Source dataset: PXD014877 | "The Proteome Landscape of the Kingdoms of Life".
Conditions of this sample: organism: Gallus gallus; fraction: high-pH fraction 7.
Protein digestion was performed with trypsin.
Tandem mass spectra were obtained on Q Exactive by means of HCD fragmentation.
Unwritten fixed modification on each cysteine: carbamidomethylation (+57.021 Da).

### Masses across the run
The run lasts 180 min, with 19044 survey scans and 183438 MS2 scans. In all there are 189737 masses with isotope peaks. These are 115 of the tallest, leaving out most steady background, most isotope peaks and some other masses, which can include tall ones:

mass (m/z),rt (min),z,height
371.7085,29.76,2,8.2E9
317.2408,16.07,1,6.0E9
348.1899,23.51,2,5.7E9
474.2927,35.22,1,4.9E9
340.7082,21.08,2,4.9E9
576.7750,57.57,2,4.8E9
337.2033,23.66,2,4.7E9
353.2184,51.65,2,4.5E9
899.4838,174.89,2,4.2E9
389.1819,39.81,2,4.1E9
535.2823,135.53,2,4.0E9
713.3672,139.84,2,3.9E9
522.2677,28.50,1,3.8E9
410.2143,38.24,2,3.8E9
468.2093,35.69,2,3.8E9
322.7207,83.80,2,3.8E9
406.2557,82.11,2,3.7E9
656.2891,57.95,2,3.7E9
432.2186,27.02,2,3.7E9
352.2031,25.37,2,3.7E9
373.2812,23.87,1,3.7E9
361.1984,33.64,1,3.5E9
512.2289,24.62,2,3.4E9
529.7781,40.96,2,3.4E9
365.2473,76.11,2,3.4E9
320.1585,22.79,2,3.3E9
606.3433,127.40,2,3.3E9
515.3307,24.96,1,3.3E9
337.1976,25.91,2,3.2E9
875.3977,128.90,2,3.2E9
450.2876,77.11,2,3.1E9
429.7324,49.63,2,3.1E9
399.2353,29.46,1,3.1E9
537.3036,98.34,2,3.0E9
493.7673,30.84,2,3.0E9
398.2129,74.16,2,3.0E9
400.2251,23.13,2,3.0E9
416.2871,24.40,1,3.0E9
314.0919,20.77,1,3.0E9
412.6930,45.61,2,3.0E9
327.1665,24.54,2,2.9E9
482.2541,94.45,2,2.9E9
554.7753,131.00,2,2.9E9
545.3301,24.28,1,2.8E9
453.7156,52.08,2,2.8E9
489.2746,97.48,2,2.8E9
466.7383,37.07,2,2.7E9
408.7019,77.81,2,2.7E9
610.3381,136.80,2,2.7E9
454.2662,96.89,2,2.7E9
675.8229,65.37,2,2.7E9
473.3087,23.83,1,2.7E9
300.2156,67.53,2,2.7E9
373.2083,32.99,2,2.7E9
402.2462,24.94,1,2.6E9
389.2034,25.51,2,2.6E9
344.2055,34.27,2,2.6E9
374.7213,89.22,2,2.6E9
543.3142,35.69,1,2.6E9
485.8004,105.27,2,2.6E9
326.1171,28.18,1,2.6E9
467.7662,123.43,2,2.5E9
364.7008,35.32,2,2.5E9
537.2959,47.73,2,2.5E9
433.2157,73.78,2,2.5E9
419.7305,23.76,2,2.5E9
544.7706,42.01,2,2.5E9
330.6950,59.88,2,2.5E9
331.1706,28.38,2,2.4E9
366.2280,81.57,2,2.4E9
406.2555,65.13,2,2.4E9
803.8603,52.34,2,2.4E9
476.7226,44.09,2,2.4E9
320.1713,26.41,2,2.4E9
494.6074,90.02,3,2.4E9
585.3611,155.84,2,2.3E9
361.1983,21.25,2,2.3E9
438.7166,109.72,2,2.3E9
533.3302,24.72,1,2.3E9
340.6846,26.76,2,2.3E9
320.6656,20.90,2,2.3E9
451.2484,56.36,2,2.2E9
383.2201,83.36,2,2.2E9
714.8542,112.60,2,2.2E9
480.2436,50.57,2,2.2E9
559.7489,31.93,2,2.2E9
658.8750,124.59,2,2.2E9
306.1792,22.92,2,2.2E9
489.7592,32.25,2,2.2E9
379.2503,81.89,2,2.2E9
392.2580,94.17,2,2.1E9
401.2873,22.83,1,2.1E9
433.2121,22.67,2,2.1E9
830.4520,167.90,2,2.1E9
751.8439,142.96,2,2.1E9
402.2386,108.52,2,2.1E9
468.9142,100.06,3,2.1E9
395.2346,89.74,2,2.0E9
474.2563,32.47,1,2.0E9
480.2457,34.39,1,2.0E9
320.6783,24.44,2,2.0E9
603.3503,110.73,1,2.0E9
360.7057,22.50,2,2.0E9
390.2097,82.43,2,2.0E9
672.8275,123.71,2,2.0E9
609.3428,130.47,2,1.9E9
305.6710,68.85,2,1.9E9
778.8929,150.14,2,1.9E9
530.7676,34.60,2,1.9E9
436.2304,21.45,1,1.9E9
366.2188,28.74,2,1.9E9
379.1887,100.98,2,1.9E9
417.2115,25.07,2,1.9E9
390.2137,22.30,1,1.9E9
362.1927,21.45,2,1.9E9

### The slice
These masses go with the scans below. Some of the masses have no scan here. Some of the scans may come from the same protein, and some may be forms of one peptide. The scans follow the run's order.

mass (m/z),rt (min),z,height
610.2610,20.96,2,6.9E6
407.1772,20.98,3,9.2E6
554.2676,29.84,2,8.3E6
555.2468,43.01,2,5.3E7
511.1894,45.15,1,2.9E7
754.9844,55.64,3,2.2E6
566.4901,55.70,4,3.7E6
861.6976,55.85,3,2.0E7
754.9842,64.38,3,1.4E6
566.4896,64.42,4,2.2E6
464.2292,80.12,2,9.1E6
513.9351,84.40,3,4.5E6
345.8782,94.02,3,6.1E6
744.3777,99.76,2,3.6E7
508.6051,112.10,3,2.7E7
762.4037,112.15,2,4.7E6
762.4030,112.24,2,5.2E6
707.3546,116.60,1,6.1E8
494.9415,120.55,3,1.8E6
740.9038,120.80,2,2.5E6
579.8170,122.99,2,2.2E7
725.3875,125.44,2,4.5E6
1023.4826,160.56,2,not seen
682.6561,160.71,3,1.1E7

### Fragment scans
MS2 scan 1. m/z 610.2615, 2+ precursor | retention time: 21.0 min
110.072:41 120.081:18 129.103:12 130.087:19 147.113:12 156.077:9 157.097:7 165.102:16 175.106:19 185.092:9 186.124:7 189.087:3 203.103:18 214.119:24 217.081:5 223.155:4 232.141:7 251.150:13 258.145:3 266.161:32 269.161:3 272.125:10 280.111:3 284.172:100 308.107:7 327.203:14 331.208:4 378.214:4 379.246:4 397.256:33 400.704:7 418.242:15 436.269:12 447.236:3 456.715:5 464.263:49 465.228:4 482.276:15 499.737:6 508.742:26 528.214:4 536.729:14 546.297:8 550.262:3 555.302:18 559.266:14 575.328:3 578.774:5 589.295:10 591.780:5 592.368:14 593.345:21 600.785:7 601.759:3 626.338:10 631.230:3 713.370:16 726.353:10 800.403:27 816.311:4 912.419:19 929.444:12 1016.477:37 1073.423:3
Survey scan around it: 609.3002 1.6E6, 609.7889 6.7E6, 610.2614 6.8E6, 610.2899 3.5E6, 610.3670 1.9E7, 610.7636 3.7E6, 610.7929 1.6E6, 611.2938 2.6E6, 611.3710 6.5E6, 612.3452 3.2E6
What each peak is:
y1 +K: 147.11
y5: 589.30
y6 +H: 726.35
y8 +GE: 912.42
y8 2+: 456.72
y9 2+ +C: 536.73
b2 +FC: 308.11
b5 +GEH: 631.23
b7 +GQ: 816.31
y1-H2O: 129.10
y1-NH3: 130.09
y2-H2O: 258.15
y9-NH3 2+: 528.21
a2: 280.11
immonium H: 110.07
immonium F: 120.08
Interpretation: FCGEHGQQEK
P(correct): 0.99
Close rivals: -
Source protein: tRNA:m(4)X modification enzyme TRM13 (TRMT13, A0A8V0ZWQ4)
Likely interfering peptide: TTSESSAHSVGR [z=2] - b2 203.10, y2 232.14, y3 331.21, y4 418.24, y5 555.30, y6 626.34, y7 713.37, y8 800.40, y9 929.44, y10 1016.48

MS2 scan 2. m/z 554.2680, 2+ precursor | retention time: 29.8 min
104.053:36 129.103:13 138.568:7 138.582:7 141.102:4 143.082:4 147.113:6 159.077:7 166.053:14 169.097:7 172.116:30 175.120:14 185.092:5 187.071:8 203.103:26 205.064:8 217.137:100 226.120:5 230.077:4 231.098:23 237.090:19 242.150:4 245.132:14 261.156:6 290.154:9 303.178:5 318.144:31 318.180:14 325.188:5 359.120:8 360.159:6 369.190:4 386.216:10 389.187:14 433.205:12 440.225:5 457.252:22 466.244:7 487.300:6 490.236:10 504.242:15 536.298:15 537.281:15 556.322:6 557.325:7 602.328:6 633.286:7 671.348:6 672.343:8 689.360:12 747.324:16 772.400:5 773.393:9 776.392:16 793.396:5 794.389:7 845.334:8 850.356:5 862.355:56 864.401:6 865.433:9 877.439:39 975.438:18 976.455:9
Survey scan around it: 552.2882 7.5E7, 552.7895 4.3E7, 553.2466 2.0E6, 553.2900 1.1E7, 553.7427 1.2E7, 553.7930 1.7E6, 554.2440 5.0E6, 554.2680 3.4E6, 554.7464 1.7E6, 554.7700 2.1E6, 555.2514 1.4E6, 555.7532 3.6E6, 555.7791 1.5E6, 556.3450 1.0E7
What each peak is:
y1 +R: 175.12
y2 +Q: 303.18
y4 +AL: 487.30
y5 +D: 602.33
y6 +S: 689.36
y7 +S: 776.39
y8 +T: 877.44
b2 +TE: 231.10
y6-H2O: 671.35
a2: 203.10
Interpretation: TETSSDALQR
P(correct): 0.99
Close rivals: -
Source protein: tRNA:m(4)X modification enzyme TRM13 (TRMT13, A0A8V0ZWQ4)

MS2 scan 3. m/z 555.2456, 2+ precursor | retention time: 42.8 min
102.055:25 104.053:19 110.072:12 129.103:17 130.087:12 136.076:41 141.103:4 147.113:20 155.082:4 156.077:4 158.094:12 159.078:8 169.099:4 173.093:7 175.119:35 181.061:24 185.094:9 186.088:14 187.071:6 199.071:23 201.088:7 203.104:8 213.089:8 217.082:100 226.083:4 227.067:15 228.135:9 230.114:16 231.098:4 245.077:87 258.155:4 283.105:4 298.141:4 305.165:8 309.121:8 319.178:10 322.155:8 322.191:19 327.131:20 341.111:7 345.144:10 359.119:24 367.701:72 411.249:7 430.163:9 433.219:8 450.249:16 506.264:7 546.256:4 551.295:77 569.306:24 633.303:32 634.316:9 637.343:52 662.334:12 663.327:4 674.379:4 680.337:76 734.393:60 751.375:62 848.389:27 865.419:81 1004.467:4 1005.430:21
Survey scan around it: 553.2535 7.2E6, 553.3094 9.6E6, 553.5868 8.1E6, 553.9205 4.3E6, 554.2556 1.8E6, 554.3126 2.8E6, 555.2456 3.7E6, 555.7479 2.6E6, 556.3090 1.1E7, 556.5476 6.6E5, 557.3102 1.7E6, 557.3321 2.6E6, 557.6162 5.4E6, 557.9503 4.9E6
What each peak is:
y1 +R: 175.12
y2 +F: 322.19
y3 +Q: 450.25
y4 +T: 551.30
y5 +E: 680.34
y6 +A: 751.38
y7 +N: 865.42
b2 +DE: 245.08
b3 +N: 359.12
y1-NH3: 158.09
y2-NH3: 305.17
y7-NH3: 848.39
b2-H2O: 227.07
b3-H2O: 341.11
a2: 217.08
internal AE-CO: 173.09
internal NA: 186.09
internal AE: 201.09
internal ET-CO: 203.10
internal ET-H2O: 213.09
internal TQ: 230.11
internal ET: 231.10
immonium E: 102.06
Interpretation: DENAETQFR
P(correct): 0.99
Close rivals: -
Source protein: DnaJ heat shock protein family (Hsp40) member C1 (DNAJC1, A0A8V0XW42)

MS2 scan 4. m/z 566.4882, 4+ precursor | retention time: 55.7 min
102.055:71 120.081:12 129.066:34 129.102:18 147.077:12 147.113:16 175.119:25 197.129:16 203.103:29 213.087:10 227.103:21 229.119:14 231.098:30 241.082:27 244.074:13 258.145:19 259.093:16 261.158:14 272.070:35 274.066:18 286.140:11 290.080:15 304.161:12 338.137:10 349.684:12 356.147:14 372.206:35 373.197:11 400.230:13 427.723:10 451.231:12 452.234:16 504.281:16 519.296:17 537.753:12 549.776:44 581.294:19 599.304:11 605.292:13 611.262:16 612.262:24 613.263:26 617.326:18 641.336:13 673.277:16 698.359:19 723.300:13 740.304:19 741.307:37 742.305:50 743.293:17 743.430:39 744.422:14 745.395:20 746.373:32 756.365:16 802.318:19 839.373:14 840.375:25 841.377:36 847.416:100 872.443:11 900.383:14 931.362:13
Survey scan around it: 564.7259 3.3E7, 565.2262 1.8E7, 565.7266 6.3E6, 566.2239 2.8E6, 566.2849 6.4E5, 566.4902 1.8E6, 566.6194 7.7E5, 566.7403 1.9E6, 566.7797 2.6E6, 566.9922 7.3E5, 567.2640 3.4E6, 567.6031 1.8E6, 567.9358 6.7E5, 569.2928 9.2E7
What each peak is:
y1 +R: 175.12
y2 +E: 304.16
y4 +SL: 504.28
y5 +H: 641.34
y6 +N[Deamidated]: 756.37
y9 2+ +GNF: 537.75
b5: 673.28
b6 +E: 802.32
b7 +E: 931.36
a1: 102.06
immonium F: 120.08
Interpretation: EREEEEEEEGNFN[Deamidated]HSLER
P(correct): 0.90
Close rivals: -
Source protein: DnaJ heat shock protein family (Hsp40) member C1 (DNAJC1, A0A8V0XW42)

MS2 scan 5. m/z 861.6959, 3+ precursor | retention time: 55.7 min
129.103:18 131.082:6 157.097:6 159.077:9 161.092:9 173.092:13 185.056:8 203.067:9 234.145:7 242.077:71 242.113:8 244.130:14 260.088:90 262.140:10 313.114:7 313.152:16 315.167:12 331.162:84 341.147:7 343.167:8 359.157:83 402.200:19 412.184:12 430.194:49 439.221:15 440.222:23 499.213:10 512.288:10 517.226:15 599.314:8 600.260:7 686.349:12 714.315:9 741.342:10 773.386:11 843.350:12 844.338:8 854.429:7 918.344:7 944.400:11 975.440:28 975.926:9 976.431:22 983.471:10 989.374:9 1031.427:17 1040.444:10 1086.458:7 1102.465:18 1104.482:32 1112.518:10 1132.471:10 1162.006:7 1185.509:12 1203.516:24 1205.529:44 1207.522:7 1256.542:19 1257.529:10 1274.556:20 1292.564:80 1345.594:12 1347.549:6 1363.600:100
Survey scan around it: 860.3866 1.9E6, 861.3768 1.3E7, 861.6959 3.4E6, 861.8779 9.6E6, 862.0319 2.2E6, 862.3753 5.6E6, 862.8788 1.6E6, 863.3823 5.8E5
What each peak is:
y2 +SK: 234.15
y6: 741.34
y7 +L: 854.43
y8 +E: 983.47
y9 +E: 1112.52
y17 2+: 975.93
y18 2+ +E: 1040.44
b2 +AS: 159.08
y1-H2O: 129.10
y21-H2O 2+: 1203.52
b3-H2O: 242.11
a2: 131.08
y17 2+ M+1: 976.43
Interpretation: ASTNEESEDHANNAEELDQTYSK selected as M+1
P(correct): 0.85
Close rivals: -
Source protein: tRNA:m(4)X modification enzyme TRM13 (TRMT13, A0A8V0ZWQ4)

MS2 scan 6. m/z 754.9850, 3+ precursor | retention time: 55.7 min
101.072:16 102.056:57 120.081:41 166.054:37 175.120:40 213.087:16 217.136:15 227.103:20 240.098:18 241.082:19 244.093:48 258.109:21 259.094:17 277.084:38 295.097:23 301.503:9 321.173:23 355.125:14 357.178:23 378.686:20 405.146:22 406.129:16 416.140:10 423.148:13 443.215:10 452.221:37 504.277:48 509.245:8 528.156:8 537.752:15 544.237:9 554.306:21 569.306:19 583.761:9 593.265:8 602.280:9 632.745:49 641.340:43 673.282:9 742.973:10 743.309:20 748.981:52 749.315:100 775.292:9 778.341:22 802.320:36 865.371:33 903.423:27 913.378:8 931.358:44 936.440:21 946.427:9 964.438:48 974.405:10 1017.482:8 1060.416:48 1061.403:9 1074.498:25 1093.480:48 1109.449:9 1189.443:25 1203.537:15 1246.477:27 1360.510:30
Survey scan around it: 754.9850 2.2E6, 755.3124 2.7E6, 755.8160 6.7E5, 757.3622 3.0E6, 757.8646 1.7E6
Same neutral mass as scan 4, in a different charge state and at about the same time. The peaks in common include that scan's b5, b6, b7, y1, y4, y5 and y9 2+.
What each peak is:
y1 +R: 175.12
y4 +SLE: 504.28
y5 +H: 641.34
y5 2+: 321.17
y6 2+ +N[Deamidated]: 378.69
y7 +F: 903.42
y7 2+: 452.22
y8 +N: 1017.48
y8 2+: 509.25
y9 +G: 1074.50
y9 2+: 537.75
y10 +E: 1203.54
y10 2+: 602.28
b4: 544.24
b5 +E: 673.28
b6 +E: 802.32
b7 +E: 931.36
b8 +E: 1060.42
b9 +E: 1189.44
b10 +G: 1246.48
b11 +N: 1360.51
y7-H2O 2+: 443.22
y10-H2O 2+: 593.27
a1: 102.06
precursor-H2O 3+: 748.98
precursor-NH3 3+: 749.32
internal EE-H2O: 241.08
internal EE: 259.09
immonium F: 120.08
Interpretation: EREEEEEEEGNFN[Deamidated]HSLER
P(correct): 0.98
Close rivals: -
Source protein: DnaJ heat shock protein family (Hsp40) member C1 (DNAJC1, A0A8V0XW42)

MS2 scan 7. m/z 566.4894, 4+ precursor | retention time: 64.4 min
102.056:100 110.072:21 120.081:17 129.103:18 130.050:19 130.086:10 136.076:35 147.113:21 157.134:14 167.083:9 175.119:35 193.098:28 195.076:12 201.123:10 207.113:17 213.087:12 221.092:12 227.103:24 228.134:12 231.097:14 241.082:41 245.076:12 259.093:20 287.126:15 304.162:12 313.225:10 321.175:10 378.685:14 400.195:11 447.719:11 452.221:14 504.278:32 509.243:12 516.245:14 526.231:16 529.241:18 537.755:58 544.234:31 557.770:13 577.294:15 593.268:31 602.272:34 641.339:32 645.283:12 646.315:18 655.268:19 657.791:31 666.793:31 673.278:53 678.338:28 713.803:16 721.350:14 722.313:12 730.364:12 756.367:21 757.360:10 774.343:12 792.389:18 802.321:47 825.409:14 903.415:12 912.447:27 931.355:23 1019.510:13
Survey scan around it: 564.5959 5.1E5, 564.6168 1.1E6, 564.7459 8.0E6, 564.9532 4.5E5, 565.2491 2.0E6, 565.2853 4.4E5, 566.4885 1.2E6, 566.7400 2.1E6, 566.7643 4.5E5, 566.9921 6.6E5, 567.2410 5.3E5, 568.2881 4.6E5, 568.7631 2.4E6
The same neutral mass as scan 6, in a different charge state, but 9 min later. Recurring here: scan 6's y4, y5, y5 2+, y6 2+, y7 2+, y8 2+, y9 2+ and y10 2+.
What each peak is:
y1 +R: 175.12
y2 +E: 304.16
y4 +SL: 504.28
y5 +H: 641.34
y5 2+: 321.18
y6 +N[Deamidated]: 756.37
y6 2+: 378.69
y7 2+ +F: 452.22
y8 2+ +N: 509.24
y9 2+ +G: 537.76
y10 2+ +E: 602.27
y11 2+ +E: 666.79
b4: 544.23
b5 +E: 673.28
b6 +E: 802.32
b7 +E: 931.36
y9-NH3 2+: 529.24
y10-H2O 2+: 593.27
y11-H2O 2+: 657.79
y12-H2O 2+: 722.31
b4-H2O: 526.23
b5-H2O: 655.27
a1: 102.06
a4: 516.25
a5: 645.28
internal SL: 201.12
internal EE-CO: 231.10
internal EE-H2O: 241.08
internal EE: 259.09
immonium H: 110.07
immonium F: 120.08
Interpretation: EREEEEEEEGNFN[Deamidated]HSLER
P(correct): 0.99
Close rivals: -
Source protein: DnaJ heat shock protein family (Hsp40) member C1 (DNAJC1, A0A8V0XW42)

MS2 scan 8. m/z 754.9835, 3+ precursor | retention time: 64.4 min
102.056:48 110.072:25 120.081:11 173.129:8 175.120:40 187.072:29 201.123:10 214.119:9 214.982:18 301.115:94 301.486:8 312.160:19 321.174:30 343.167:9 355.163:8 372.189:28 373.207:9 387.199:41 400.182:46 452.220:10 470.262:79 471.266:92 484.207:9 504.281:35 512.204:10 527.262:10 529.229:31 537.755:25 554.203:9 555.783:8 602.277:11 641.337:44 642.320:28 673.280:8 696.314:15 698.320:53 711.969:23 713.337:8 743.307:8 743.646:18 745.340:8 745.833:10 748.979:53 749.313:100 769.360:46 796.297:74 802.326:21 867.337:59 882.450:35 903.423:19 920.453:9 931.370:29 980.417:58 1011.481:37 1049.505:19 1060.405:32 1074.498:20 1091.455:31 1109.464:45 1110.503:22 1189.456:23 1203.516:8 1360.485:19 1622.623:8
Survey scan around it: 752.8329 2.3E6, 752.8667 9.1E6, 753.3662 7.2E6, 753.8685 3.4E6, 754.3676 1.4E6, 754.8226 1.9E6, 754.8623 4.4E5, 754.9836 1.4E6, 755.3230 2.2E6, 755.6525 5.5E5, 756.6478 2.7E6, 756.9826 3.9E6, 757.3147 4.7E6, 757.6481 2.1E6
Same neutral mass as scan 7, in a different charge state and at about the same time. Recurring here: scan 7's b7, y1, y4, y5, y5 2+, y7 2+, y9 2+ and y10 2+.
What each peak is:
y1 +R: 175.12
y4 +SLE: 504.28
y5 +H: 641.34
y5 2+: 321.17
y7 +FN[Deamidated]: 903.42
y7 2+: 452.22
y9 +GN: 1074.50
y9 2+: 537.76
y10 2+ +E: 602.28
y17 3+: 711.97
b5: 673.28
b6 +E: 802.33
b7 +E: 931.37
b8 +E: 1060.41
b9 +E: 1189.46
b13: 1622.62
a1: 102.06
a3: 387.20
precursor-H2O 3+: 748.98
precursor-NH3 3+: 749.31
internal EGN: 301.12
immonium H: 110.07
immonium F: 120.08
Interpretation: EREEEEEEEGNFN[Deamidated]HSLER
P(correct): 0.98
Close rivals: -
Source protein: DnaJ heat shock protein family (Hsp40) member C1 (DNAJC1, A0A8V0XW42)

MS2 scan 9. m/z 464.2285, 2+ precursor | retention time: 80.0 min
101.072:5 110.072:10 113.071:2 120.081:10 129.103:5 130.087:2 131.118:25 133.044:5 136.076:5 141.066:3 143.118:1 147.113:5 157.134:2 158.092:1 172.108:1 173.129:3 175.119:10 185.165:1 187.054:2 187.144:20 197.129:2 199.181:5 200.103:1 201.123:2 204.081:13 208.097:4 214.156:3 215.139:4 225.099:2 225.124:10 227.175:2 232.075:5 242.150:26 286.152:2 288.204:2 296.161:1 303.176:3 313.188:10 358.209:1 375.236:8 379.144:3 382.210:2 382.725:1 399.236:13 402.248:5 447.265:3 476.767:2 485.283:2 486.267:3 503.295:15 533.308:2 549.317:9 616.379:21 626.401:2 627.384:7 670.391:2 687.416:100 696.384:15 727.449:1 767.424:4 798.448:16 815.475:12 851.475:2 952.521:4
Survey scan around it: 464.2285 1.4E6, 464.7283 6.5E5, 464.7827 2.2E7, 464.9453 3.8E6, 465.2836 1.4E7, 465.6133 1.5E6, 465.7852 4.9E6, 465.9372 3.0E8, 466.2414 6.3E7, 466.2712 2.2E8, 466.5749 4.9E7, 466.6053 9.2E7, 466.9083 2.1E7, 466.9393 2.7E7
What each peak is:
y1 +R: 175.12
y2 +Q: 303.18
y3 +V: 402.25
y4 +F: 549.32
y5 +F: 696.38
y6 +A: 767.42
b2 +CA: 232.08
b3 +F: 379.14
y1-NH3: 158.09
y2-NH3: 286.15
a1: 133.04
a2: 204.08
immonium Q: 101.07
immonium F: 120.08
Interpretation: CAFFVQR
P(correct): 0.99
Close rivals: -
Source protein: tRNA:m(4)X modification enzyme TRM13 (TRMT13, A0A8V0ZWQ4)

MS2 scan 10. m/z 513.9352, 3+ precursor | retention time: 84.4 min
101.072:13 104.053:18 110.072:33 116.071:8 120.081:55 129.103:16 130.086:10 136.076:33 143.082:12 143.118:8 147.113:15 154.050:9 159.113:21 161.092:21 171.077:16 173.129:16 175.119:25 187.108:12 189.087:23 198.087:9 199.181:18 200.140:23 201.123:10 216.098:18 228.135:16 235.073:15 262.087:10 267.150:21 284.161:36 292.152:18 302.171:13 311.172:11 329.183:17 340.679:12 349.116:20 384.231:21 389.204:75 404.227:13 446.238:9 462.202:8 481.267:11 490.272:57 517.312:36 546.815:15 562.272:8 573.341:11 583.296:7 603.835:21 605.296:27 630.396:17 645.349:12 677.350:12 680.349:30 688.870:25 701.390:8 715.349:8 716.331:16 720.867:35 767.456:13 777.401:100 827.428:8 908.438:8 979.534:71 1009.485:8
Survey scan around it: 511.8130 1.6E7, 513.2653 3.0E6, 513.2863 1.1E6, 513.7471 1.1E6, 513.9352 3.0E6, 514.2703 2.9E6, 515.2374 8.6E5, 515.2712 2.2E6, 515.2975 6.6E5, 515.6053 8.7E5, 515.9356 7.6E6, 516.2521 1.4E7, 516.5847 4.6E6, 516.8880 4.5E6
What each peak is:
y1 +R: 175.12
y3 +TQ: 404.23
y4 +I: 517.31
y5 +I: 630.40
y6 +H: 767.46
y6 2+: 384.23
y8 +PD: 979.53
y8 2+: 490.27
y9 2+ +L: 546.82
y10 2+ +N: 603.84
y11 2+ +M[Oxidation]: 677.35
y12 2+ +S: 720.87
b2 +VS: 187.11
y8-H2O 2+: 481.27
y11-CH4SO 2+: 645.35
y12-CH4SO 2+: 688.87
a2: 159.11
internal SM[Oxidation]N: 349.12
internal SM[Oxidation]NL: 462.20
immonium Q: 101.07
immonium M: 104.05
immonium H: 110.07
Interpretation: VSM[Oxidation]NLPDHIITQR
P(correct): 0.99
Close rivals: -
Source protein: DnaJ heat shock protein family (Hsp40) member C1 (DNAJC1, A0A8V0XW42)
Likely interfering peptide: TSLLNTMPPHSSPR [z=3] - b2 189.09, b3 302.17, y4 446.24, y5 583.30, y6 680.35, y7 777.40

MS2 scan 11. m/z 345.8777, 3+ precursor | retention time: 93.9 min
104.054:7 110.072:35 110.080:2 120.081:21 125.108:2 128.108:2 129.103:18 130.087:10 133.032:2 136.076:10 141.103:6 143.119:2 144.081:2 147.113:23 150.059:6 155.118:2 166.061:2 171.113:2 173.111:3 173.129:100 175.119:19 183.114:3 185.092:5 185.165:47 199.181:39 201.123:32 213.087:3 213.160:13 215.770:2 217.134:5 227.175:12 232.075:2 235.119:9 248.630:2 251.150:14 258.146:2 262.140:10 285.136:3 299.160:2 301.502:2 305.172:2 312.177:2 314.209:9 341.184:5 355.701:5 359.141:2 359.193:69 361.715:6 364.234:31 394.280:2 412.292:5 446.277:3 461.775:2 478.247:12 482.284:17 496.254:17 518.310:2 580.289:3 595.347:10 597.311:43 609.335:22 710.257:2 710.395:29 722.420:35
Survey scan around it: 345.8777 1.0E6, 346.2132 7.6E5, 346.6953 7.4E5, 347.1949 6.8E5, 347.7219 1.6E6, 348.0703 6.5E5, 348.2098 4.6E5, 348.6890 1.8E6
What each peak is:
y1 +K: 147.11
y2 +D: 262.14
y3 +P: 359.19
y4 +H: 496.25
y4 2+: 248.63
y5 +L: 609.34
y5 2+: 305.17
y6 +I: 722.42
y6 2+: 361.72
y8 2+ +SL: 461.78
b2 +LS: 201.12
b3 +L: 314.21
y1-H2O: 129.10
y1-NH3: 130.09
y3-H2O: 341.18
y4-H2O: 478.25
b2-H2O: 183.11
a2: 173.13
internal PD-CO: 185.09
internal LI-CO: 199.18
internal PD: 213.09
internal LI: 227.18
internal HP: 235.12
internal LH: 251.15
internal ILH: 364.23
immonium H: 110.07
Interpretation: LSLILHPDK
P(correct): 0.99
Close rivals: -
Source protein: DnaJ heat shock protein family (Hsp40) member C1 (DNAJC1, A0A8V0XW42)

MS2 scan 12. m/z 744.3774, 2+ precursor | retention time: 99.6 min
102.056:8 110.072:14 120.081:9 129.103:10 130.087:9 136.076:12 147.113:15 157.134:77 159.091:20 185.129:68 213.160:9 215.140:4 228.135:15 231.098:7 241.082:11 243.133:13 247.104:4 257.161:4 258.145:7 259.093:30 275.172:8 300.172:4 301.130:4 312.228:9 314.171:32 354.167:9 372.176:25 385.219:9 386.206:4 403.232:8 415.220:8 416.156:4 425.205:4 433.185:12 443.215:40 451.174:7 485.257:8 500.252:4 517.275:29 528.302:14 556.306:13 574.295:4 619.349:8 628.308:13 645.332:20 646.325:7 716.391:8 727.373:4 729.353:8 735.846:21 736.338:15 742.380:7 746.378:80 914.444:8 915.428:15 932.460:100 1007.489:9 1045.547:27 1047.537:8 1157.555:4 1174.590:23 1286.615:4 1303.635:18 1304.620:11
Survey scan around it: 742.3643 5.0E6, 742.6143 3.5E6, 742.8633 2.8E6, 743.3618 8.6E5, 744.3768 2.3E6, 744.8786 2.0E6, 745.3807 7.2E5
What each peak is:
y1 +K: 147.11
y2 +Q: 275.17
y3 +Q: 403.23
y4 +N: 517.28
y5 +Q: 645.33
y6 +T: 746.38
y7 +W: 932.46
y8 +L: 1045.55
y9 +E: 1174.59
y10 +E: 1303.64
b2 +AL: 185.13
b3 +E: 314.17
b4 +E: 443.22
b5 +L: 556.31
b6 +W: 742.38
y1-H2O: 129.10
y1-NH3: 130.09
y2-H2O: 257.16
y2-NH3: 258.15
y3-H2O: 385.22
y3-NH3: 386.21
y4-NH3: 500.25
y5-NH3: 628.31
y6-NH3: 729.35
y7-H2O: 914.44
y7-NH3: 915.43
y9-NH3: 1157.56
y10-NH3: 1286.62
b4-H2O: 425.21
a2: 157.13
a4: 415.22
a5: 528.30
internal LE-CO: 215.14
internal EE-CO: 231.10
internal EE-H2O: 241.08
internal LE: 243.13
internal EE: 259.09
internal LW: 300.17
internal LEE-H2O: 354.17
internal LEE: 372.18
immonium E: 102.06
immonium W: 159.09
Interpretation: ALEELWTQNQQK
P(correct): 0.99
Close rivals: -
Source protein: DnaJ heat shock protein family (Hsp40) member C1 (DNAJC1, A0A8V0XW42)

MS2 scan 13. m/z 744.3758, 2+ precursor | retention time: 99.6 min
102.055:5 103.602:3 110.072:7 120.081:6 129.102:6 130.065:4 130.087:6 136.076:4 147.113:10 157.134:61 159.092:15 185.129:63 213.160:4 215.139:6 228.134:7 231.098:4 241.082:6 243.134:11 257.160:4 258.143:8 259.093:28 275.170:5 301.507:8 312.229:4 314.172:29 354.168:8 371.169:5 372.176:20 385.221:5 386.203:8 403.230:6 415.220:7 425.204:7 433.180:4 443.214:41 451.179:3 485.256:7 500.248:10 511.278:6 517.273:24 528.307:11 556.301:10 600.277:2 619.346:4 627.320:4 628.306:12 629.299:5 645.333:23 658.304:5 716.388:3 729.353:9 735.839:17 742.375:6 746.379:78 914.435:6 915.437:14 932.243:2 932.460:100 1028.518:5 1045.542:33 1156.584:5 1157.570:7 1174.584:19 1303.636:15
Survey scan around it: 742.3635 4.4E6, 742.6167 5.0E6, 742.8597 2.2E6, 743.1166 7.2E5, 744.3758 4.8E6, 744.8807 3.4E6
The same precursor as scan 12 and at about the same time. Shared peaks include scan 12's y3, y4, y5, y6, y7, y8, y9 and y10.
What each peak is:
y1 +K: 147.11
y2 +Q: 275.17
y3 +Q: 403.23
y4 +N: 517.27
y5 +Q: 645.33
y6 +T: 746.38
y7 +W: 932.46
y8 +L: 1045.54
y9 +E: 1174.58
y10 +E: 1303.64
b2 +AL: 185.13
b3 +E: 314.17
b4 +E: 443.21
b5 +L: 556.30
b6 +W: 742.38
y1-H2O: 129.10
y1-NH3: 130.09
y2-H2O: 257.16
y2-NH3: 258.14
y3-H2O: 385.22
y3-NH3: 386.20
y4-NH3: 500.25
y5-NH3: 628.31
y6-NH3: 729.35
y7-NH3: 915.44
y8-NH3: 1028.52
y9-H2O: 1156.58
y9-NH3: 1157.57
b4-H2O: 425.20
a2: 157.13
a4: 415.22
internal LE-CO: 215.14
internal EE-CO: 231.10
internal EE-H2O: 241.08
internal LE: 243.13
internal EE: 259.09
internal LEE-H2O: 354.17
internal QNQ: 371.17
internal LEE: 372.18
immonium E: 102.06
immonium W: 159.09
Interpretation: ALEELWTQNQQK
P(correct): 0.99
Close rivals: -
Source protein: DnaJ heat shock protein family (Hsp40) member C1 (DNAJC1, A0A8V0XW42)

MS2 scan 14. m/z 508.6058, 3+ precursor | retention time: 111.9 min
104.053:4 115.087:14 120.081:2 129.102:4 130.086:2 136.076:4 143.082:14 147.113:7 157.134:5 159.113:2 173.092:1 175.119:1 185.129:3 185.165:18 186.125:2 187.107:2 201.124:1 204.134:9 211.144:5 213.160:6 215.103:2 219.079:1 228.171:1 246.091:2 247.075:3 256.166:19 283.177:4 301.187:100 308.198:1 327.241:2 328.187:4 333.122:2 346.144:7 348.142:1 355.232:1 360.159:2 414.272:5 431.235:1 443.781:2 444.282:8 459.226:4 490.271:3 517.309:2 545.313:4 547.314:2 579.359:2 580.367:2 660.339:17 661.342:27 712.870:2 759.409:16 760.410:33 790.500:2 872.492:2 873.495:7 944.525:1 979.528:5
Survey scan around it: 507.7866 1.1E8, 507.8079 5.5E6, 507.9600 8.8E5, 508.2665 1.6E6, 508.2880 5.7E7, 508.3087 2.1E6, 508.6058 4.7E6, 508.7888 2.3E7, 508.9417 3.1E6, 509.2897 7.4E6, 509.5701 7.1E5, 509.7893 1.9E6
Against scan 10, the neutral mass is about 15.99 Da lighter. Recurring here: that scan's b2, y1, y4, y8 and y8 2+. Moved by the same mass, divided by the ion's charge: that scan's y12 2+ to 712.87.
What each peak is:
y1 +R: 175.12
y4 +ITQ: 517.31
y8: 979.53
y8 2+: 490.27
y12 2+: 712.87
b2 +VS: 187.11
a2: 159.11
immonium M: 104.05
Interpretation: VSMNLPDHIITQR
P(correct): 0.70
Close rivals: EFANFTFPRLPGK, 0.10
More than one peptide fits the precursor and some of the fragments.
Source protein: DnaJ heat shock protein family (Hsp40) member C1 (DNAJC1, A0A8V0XW42), if the peptide is right

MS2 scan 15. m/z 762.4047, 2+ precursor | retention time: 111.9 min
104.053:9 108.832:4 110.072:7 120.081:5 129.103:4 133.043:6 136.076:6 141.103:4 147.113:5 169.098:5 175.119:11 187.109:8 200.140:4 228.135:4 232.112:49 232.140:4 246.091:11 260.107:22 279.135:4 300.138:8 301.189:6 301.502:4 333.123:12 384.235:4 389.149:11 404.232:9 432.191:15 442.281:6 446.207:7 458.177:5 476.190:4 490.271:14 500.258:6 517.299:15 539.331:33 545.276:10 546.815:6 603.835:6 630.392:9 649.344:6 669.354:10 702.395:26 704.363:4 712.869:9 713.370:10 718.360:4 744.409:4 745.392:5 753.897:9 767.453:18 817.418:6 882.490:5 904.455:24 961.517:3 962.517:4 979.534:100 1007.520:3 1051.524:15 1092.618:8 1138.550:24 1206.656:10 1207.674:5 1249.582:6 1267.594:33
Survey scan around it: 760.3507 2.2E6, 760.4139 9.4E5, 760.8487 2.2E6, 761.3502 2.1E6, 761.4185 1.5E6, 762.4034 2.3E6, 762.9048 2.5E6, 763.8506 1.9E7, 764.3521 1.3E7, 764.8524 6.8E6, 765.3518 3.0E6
Compared with scan 10, the neutral mass is about 15.99 Da lighter. The peaks in common include scan 10's y3, y5, y6, y6 2+, y8, y8 2+, y9 2+ and y10 2+. Shifted by that mass, divided by the ion's charge: that scan's y11 2+ to 669.35, y12 2+ to 712.87.
What each peak is:
y1 +R: 175.12
y3 +TQ: 404.23
y5 +II: 630.39
y6 +H: 767.45
y6 2+: 384.24
y7 +D: 882.49
y8 +P: 979.53
y8 2+: 490.27
y9 +L: 1092.62
y9 2+: 546.82
y10 +N: 1206.66
y10 2+: 603.84
y11 2+ +M: 669.35
y12 2+ +S: 712.87
b2 +VS: 187.11
b4 +MN: 432.19
b5 +L: 545.28
y8-H2O: 961.52
y8-NH3: 962.52
y12-NH3 2+: 704.36
b2-H2O: 169.10
b3-H2O: 300.14
precursor-NH3 2+: 753.90
internal NL-CO: 200.14
internal NL: 228.14
internal MN: 246.09
internal SMN: 333.12
internal SMNL: 446.21
immonium M: 104.05
immonium H: 110.07
y12 2+ M+1: 713.37
Interpretation: VSMNLPDHIITQR
P(correct): 0.99
Close rivals: -
Source protein: DnaJ heat shock protein family (Hsp40) member C1 (DNAJC1, A0A8V0XW42)

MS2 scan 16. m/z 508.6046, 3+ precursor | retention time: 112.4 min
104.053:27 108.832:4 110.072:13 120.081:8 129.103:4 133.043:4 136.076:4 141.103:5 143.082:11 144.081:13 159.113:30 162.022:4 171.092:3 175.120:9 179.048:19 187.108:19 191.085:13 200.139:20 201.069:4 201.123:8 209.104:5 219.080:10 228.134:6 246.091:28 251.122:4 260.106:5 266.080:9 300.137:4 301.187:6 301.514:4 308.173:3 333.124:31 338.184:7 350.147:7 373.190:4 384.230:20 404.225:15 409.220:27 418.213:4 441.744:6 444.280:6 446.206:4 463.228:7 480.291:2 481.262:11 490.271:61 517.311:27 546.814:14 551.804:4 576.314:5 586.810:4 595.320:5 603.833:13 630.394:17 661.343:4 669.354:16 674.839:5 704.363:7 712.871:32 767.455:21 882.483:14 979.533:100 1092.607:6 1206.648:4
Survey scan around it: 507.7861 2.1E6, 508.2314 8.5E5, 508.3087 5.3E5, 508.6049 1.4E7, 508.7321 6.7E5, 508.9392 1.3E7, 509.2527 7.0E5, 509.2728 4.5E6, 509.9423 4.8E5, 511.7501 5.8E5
The same neutral mass as scan 15, in a different charge state and at about the same time. Recurring here: scan 15's y7, y8, y8 2+, y9, y9 2+, y10 2+, y11 2+ and y12 2+.
What each peak is:
y1 +R: 175.12
y3 +TQ: 404.23
y4 +I: 517.31
y5 +I: 630.39
y6 +H: 767.46
y6 2+: 384.23
y7 +D: 882.48
y7 2+: 441.74
y8 +P: 979.53
y8 2+: 490.27
y9 +L: 1092.61
y9 2+: 546.81
y10 2+ +N: 603.83
y11 2+ +M: 669.35
y12 2+ +S: 712.87
b2 +VS: 187.11
y8-H2O 2+: 481.26
y10-NH3 2+: 595.32
y12-NH3 2+: 704.36
b3-H2O: 300.14
a2: 159.11
internal SM-CO: 191.09
internal NL-CO: 200.14
internal SM-H2O: 201.07
internal SM: 219.08
internal NL: 228.13
internal MN: 246.09
internal SMN: 333.12
internal PDH: 350.15
internal SMNL: 446.21
internal LPDH: 463.23
internal PDHII: 576.31
immonium M: 104.05
immonium H: 110.07
Interpretation: VSMNLPDHIITQR
P(correct): 0.99
Close rivals: -
Source protein: DnaJ heat shock protein family (Hsp40) member C1 (DNAJC1, A0A8V0XW42)

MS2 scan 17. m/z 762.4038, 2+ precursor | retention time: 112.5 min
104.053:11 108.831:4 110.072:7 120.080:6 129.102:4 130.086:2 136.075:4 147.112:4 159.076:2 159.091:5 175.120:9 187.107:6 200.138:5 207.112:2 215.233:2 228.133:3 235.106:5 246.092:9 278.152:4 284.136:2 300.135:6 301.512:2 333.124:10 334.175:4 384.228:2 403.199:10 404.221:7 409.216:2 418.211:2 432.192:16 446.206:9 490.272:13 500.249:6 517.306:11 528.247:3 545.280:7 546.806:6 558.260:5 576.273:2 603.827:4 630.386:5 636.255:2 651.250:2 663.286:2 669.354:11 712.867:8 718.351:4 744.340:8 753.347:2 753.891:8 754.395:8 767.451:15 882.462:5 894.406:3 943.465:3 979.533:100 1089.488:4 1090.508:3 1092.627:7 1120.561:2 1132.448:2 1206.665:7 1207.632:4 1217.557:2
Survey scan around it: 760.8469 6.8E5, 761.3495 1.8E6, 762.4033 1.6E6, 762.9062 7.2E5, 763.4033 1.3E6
Same neutral mass as scan 16, in a different charge state and at about the same time. Shared peaks include that scan's y6 2+, y8, y8 2+, y9, y9 2+, y10 2+, y11 2+ and y12 2+.
What each peak is:
y1 +R: 175.12
y3 +TQ: 404.22
y4 +I: 517.31
y5 +I: 630.39
y6 +H: 767.45
y6 2+: 384.23
y7 +D: 882.46
y8 +P: 979.53
y8 2+: 490.27
y9 +L: 1092.63
y9 2+: 546.81
y10 +N: 1206.67
y10 2+: 603.83
y11 2+ +M: 669.35
y12 2+ +S: 712.87
b2 +VS: 187.11
b4 +MN: 432.19
b5 +L: 545.28
b8 +PDH: 894.41
b10 +II: 1120.56
b3-H2O: 300.14
b5-NH3: 528.25
precursor-NH3 2+: 753.89
internal NL-CO: 200.14
internal NL: 228.13
internal MN: 246.09
internal SMN: 333.12
internal SMNL: 446.21
immonium M: 104.05
immonium H: 110.07
precursor-NH3 2+ M+1: 754.40
Interpretation: VSMNLPDHIITQR
P(correct): 0.99
Close rivals: -
Source protein: DnaJ heat shock protein family (Hsp40) member C1 (DNAJC1, A0A8V0XW42)

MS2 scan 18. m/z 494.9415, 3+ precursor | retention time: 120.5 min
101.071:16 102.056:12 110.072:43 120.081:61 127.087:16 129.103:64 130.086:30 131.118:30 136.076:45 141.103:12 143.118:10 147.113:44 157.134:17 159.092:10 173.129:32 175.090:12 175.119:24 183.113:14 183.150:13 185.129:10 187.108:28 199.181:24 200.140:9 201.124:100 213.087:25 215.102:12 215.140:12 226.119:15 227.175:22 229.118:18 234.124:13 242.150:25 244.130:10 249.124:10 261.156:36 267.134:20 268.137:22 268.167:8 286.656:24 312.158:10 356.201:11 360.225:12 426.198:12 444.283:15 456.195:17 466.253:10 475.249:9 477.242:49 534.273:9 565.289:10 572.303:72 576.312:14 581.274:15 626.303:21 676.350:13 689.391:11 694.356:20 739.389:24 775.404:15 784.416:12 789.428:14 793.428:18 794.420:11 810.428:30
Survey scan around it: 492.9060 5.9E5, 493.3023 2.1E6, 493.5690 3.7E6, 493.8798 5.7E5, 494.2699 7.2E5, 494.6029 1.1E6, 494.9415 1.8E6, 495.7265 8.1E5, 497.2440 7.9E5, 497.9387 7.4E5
What each peak is:
y1 +R: 175.12
y5: 477.24
y6 +V: 576.31
y7 +L: 689.39
b5: 581.27
b6 +I: 694.36
b7 +V: 793.43
b3-NH3: 312.16
b6-H2O: 676.35
b7-H2O: 775.40
immonium Q: 101.07
immonium H: 110.07
Interpretation: SQIHDIVLVGGSTR selected as M+1
P(correct): 0.85
Close rivals: -
Source protein: Heat shock cognate 71 kDa protein (HSPA8, O73885) (or a close relative)

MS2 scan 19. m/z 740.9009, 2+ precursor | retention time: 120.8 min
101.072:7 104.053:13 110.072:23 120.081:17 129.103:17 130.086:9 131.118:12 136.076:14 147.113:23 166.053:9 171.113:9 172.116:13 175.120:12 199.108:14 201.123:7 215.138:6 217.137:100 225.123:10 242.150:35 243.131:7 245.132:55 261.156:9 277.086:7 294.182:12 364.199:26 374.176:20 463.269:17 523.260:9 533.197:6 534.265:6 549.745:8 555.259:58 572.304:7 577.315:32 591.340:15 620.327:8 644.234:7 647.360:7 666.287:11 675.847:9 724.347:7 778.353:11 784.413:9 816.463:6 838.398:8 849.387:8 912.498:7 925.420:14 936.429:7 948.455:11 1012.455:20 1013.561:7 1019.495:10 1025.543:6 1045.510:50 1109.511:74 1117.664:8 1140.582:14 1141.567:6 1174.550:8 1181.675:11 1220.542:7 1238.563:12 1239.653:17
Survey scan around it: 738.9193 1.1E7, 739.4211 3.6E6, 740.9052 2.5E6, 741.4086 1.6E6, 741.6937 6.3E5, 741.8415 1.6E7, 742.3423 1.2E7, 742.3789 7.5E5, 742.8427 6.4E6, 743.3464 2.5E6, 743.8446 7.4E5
What each peak is:
y1 +K: 147.11
y2 +N: 261.16
y4 +CL: 534.27
y5 +L: 647.36
y6 +H: 784.41
y8 +IQ: 1025.54
y9 +D: 1140.58
y10 +V: 1239.65
y10 2+: 620.33
b2 +LQ: 242.15
y1-H2O: 129.10
y1-NH3: 130.09
y11-NH3 2+: 675.85
b2-NH3: 225.12
immonium Q: 101.07
immonium H: 110.07
Interpretation: LQVDIQHLCLNK
P(correct): 0.99
Close rivals: -
Source protein: tRNA:m(4)X modification enzyme TRM13 (TRMT13, A0A8V0ZWQ4)

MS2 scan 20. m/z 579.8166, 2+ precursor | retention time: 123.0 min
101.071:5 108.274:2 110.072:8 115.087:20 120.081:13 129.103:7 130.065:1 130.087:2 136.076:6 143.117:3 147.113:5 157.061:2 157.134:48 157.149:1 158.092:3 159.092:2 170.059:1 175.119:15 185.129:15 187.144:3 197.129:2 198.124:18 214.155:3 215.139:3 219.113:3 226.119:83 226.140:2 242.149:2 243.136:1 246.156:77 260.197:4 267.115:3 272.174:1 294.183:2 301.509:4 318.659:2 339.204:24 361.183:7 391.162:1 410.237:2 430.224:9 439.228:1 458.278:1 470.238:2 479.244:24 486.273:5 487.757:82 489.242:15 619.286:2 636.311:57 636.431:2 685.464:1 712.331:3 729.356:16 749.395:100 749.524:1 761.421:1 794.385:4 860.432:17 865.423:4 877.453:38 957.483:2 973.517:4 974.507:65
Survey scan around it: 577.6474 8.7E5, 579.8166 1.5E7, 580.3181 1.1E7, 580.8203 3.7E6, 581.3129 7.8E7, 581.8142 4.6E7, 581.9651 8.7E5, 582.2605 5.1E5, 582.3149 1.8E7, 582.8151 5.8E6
What each peak is:
y1 +R: 175.12
y2 +A: 246.16
y3 +D: 361.18
y4 +Q: 489.24
y5 +F: 636.31
y5 2+: 318.66
y6 +L: 749.40
y7 +Q: 877.45
y7 2+: 439.23
y8 +P: 974.51
y8 2+: 487.76
b2 +AL: 185.13
b4 +PQ: 410.24
y1-NH3: 158.09
y5-NH3: 619.29
y7-NH3: 860.43
y7-H2O 2+: 430.22
y8-NH3: 957.48
y8-NH3 2+: 479.24
a2: 157.13
internal PQ-CO: 198.12
internal QL-CO: 214.16
internal PQ: 226.12
internal QL: 242.15
internal LPQ: 339.20
internal FQD: 391.16
internal PQLF: 486.27
internal PQLFQD: 729.36
immonium Q: 101.07
immonium F: 120.08
Interpretation: ALPQLFQDAR
P(correct): 0.99
Close rivals: -
Source protein: DnaJ heat shock protein family (Hsp40) member C1 (DNAJC1, A0A8V0XW42)

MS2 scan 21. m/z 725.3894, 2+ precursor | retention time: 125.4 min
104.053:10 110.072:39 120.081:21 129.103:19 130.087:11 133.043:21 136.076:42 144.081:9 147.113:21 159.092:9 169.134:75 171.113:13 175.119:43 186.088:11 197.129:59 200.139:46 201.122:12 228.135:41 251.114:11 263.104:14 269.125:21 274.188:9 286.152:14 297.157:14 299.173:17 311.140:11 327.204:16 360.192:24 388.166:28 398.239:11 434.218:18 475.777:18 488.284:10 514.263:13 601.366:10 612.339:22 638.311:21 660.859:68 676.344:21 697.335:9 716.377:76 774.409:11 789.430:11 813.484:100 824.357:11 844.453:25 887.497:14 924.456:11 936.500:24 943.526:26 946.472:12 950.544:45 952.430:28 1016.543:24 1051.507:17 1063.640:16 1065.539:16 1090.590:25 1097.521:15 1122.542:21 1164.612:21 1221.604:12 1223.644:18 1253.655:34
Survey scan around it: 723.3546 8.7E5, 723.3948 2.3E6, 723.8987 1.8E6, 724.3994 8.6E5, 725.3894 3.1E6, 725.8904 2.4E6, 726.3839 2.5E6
What each peak is:
y1 +K: 147.11
y5: 488.28
y6 +I: 601.37
y8 +QD: 844.45
y9 +V: 943.53
y10 +F: 1090.59
y11 +Y: 1253.66
b2 +PV: 197.13
b3 +Y: 360.19
y1-H2O: 129.10
y1-NH3: 130.09
a2: 169.13
internal AGV: 228.14
internal INA: 299.17
immonium F: 120.08
immonium Y: 136.08
Interpretation: PVYFVQDINAGVK
P(correct): 0.99
Close rivals: -
Source protein: tRNA:m(4)X modification enzyme TRM13 (TRMT13, A0A8V0ZWQ4)

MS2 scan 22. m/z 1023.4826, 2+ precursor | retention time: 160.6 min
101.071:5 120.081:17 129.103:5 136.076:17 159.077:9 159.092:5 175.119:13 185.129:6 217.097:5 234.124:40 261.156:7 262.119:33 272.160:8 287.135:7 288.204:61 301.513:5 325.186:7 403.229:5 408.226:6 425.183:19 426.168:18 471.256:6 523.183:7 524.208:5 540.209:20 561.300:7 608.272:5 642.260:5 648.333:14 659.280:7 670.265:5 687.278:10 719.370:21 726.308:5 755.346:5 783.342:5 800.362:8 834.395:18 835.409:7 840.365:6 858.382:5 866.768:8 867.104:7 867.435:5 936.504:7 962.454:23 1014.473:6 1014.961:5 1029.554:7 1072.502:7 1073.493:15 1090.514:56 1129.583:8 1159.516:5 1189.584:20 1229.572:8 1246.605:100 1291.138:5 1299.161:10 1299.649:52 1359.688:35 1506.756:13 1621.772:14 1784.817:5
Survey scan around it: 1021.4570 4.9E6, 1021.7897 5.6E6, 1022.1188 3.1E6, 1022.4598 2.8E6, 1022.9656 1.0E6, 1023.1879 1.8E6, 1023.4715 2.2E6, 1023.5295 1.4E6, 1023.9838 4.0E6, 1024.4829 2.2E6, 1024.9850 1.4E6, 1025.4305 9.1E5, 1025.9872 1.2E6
What each peak is:
y1 +R: 175.12
y2 +I: 288.20
y3 +D: 403.23
y5 +SA: 561.30
y6 +S: 648.33
y7 +A: 719.37
y8 +D: 834.40
y9 +Q: 962.45
y10 +Q: 1090.51
y11 +V: 1189.58
y12 +G: 1246.61
y13 +L: 1359.69
y14 +F: 1506.76
y15 +D: 1621.77
b2 +NF: 262.12
b3 +Y: 425.18
b4 +D: 540.21
b5 +F: 687.28
b6 +L: 800.36
y10-H2O: 1072.50
y10-NH3: 1073.49
y12-NH3: 1229.57
b4-NH3: 523.18
b6-NH3: 783.34
b7-NH3: 840.37
a2: 234.12
a5: 659.28
precursor-H2O 2+: 1014.47
precursor-NH3 2+: 1014.96
internal AS: 159.08
internal FYD: 426.17
immonium Q: 101.07
immonium F: 120.08
immonium Y: 136.08
Interpretation: NFYDFLGVQQDASSADIR
P(correct): 0.99
Close rivals: -
Source protein: DnaJ heat shock protein family (Hsp40) member C1 (DNAJC1, A0A8V0XW42)

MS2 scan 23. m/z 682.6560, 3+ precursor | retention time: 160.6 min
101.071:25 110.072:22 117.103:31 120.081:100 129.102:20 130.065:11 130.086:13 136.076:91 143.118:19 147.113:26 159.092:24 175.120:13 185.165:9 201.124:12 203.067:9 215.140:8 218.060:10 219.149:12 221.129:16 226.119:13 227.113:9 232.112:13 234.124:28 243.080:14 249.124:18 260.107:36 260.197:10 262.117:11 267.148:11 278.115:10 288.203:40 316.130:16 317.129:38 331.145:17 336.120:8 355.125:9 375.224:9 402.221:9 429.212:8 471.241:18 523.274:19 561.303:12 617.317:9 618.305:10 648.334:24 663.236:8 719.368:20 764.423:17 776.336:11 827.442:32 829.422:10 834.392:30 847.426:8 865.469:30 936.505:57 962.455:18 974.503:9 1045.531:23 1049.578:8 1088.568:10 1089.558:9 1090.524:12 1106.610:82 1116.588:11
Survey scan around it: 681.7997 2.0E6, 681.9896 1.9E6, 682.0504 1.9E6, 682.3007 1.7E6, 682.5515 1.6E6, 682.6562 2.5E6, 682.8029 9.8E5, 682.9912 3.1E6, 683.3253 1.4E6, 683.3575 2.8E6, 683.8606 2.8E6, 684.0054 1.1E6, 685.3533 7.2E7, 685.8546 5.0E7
The same neutral mass as scan 22, at another charge and at about the same time. The peaks in common include that scan's y1, y2, y5, y6, y7, y8, y9 and y10.
What each peak is:
y1 +R: 175.12
y2 +I: 288.20
y5 +SAD: 561.30
y6 +S: 648.33
y7 +A: 719.37
y8 +D: 834.39
y9 +Q: 962.46
y10 +Q: 1090.52
b2 +NF: 262.12
a2: 234.12
immonium Q: 101.07
immonium F: 120.08
immonium Y: 136.08
Interpretation: NFYDFLGVQQDASSADIR
P(correct): 0.99
Close rivals: -
Source protein: DnaJ heat shock protein family (Hsp40) member C1 (DNAJC1, A0A8V0XW42)

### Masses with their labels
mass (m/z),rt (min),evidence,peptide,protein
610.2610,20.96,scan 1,FCGEHGQQEK,TRMT13
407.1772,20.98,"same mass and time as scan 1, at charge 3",FCGEHGQQEK,TRMT13
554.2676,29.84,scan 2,TETSSDALQR,TRMT13
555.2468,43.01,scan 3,DENAETQFR,DNAJC1
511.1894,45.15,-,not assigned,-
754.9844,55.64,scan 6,EREEEEEEEGNFN[Deamidated]HSLER,DNAJC1
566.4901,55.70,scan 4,EREEEEEEEGNFN[Deamidated]HSLER,DNAJC1
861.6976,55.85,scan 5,ASTNEESEDHANNAEELDQTYSK selected as M+1,TRMT13
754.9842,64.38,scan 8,EREEEEEEEGNFN[Deamidated]HSLER,DNAJC1
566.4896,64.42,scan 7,EREEEEEEEGNFN[Deamidated]HSLER,DNAJC1
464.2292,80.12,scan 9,CAFFVQR,TRMT13
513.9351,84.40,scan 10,VSM[Oxidation]NLPDHIITQR,DNAJC1
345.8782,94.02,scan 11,LSLILHPDK,DNAJC1
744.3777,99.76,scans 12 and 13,ALEELWTQNQQK,DNAJC1
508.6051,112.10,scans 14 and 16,VSMNLPDHIITQR,DNAJC1
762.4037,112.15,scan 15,VSMNLPDHIITQR,DNAJC1
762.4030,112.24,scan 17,VSMNLPDHIITQR,DNAJC1
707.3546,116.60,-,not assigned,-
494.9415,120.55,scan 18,SQIHDIVLVGGSTR selected as M+1,HSPA8 (or a close relative)
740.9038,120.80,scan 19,LQVDIQHLCLNK,TRMT13
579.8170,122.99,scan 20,ALPQLFQDAR,DNAJC1
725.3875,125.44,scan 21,PVYFVQDINAGVK,TRMT13
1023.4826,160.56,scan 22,NFYDFLGVQQDASSADIR,DNAJC1
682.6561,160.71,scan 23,NFYDFLGVQQDASSADIR,DNAJC1

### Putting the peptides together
- Scans 1, 2, 5, 9, 19 and 21: 6 peptides of tRNA:m(4)X modification enzyme TRM13 (TRMT13, A0A8V0ZWQ4). These scans cover residues 22-28, 43-52, 89-101, 240-251 and 382-414 of its 481 residues.
- Scans 3, 4, 6, 7, 8, 10, 11, 12, 13, 15, 16, 17, 20, 22 and 23: 7 peptides of DnaJ heat shock protein family (Hsp40) member C1 (DNAJC1, A0A8V0XW42). These scans cover residues 38-55, 61-69, 72-80, 210-219, 378-408 and 478-489 of its 529 residues. Scan 14 may belong here too.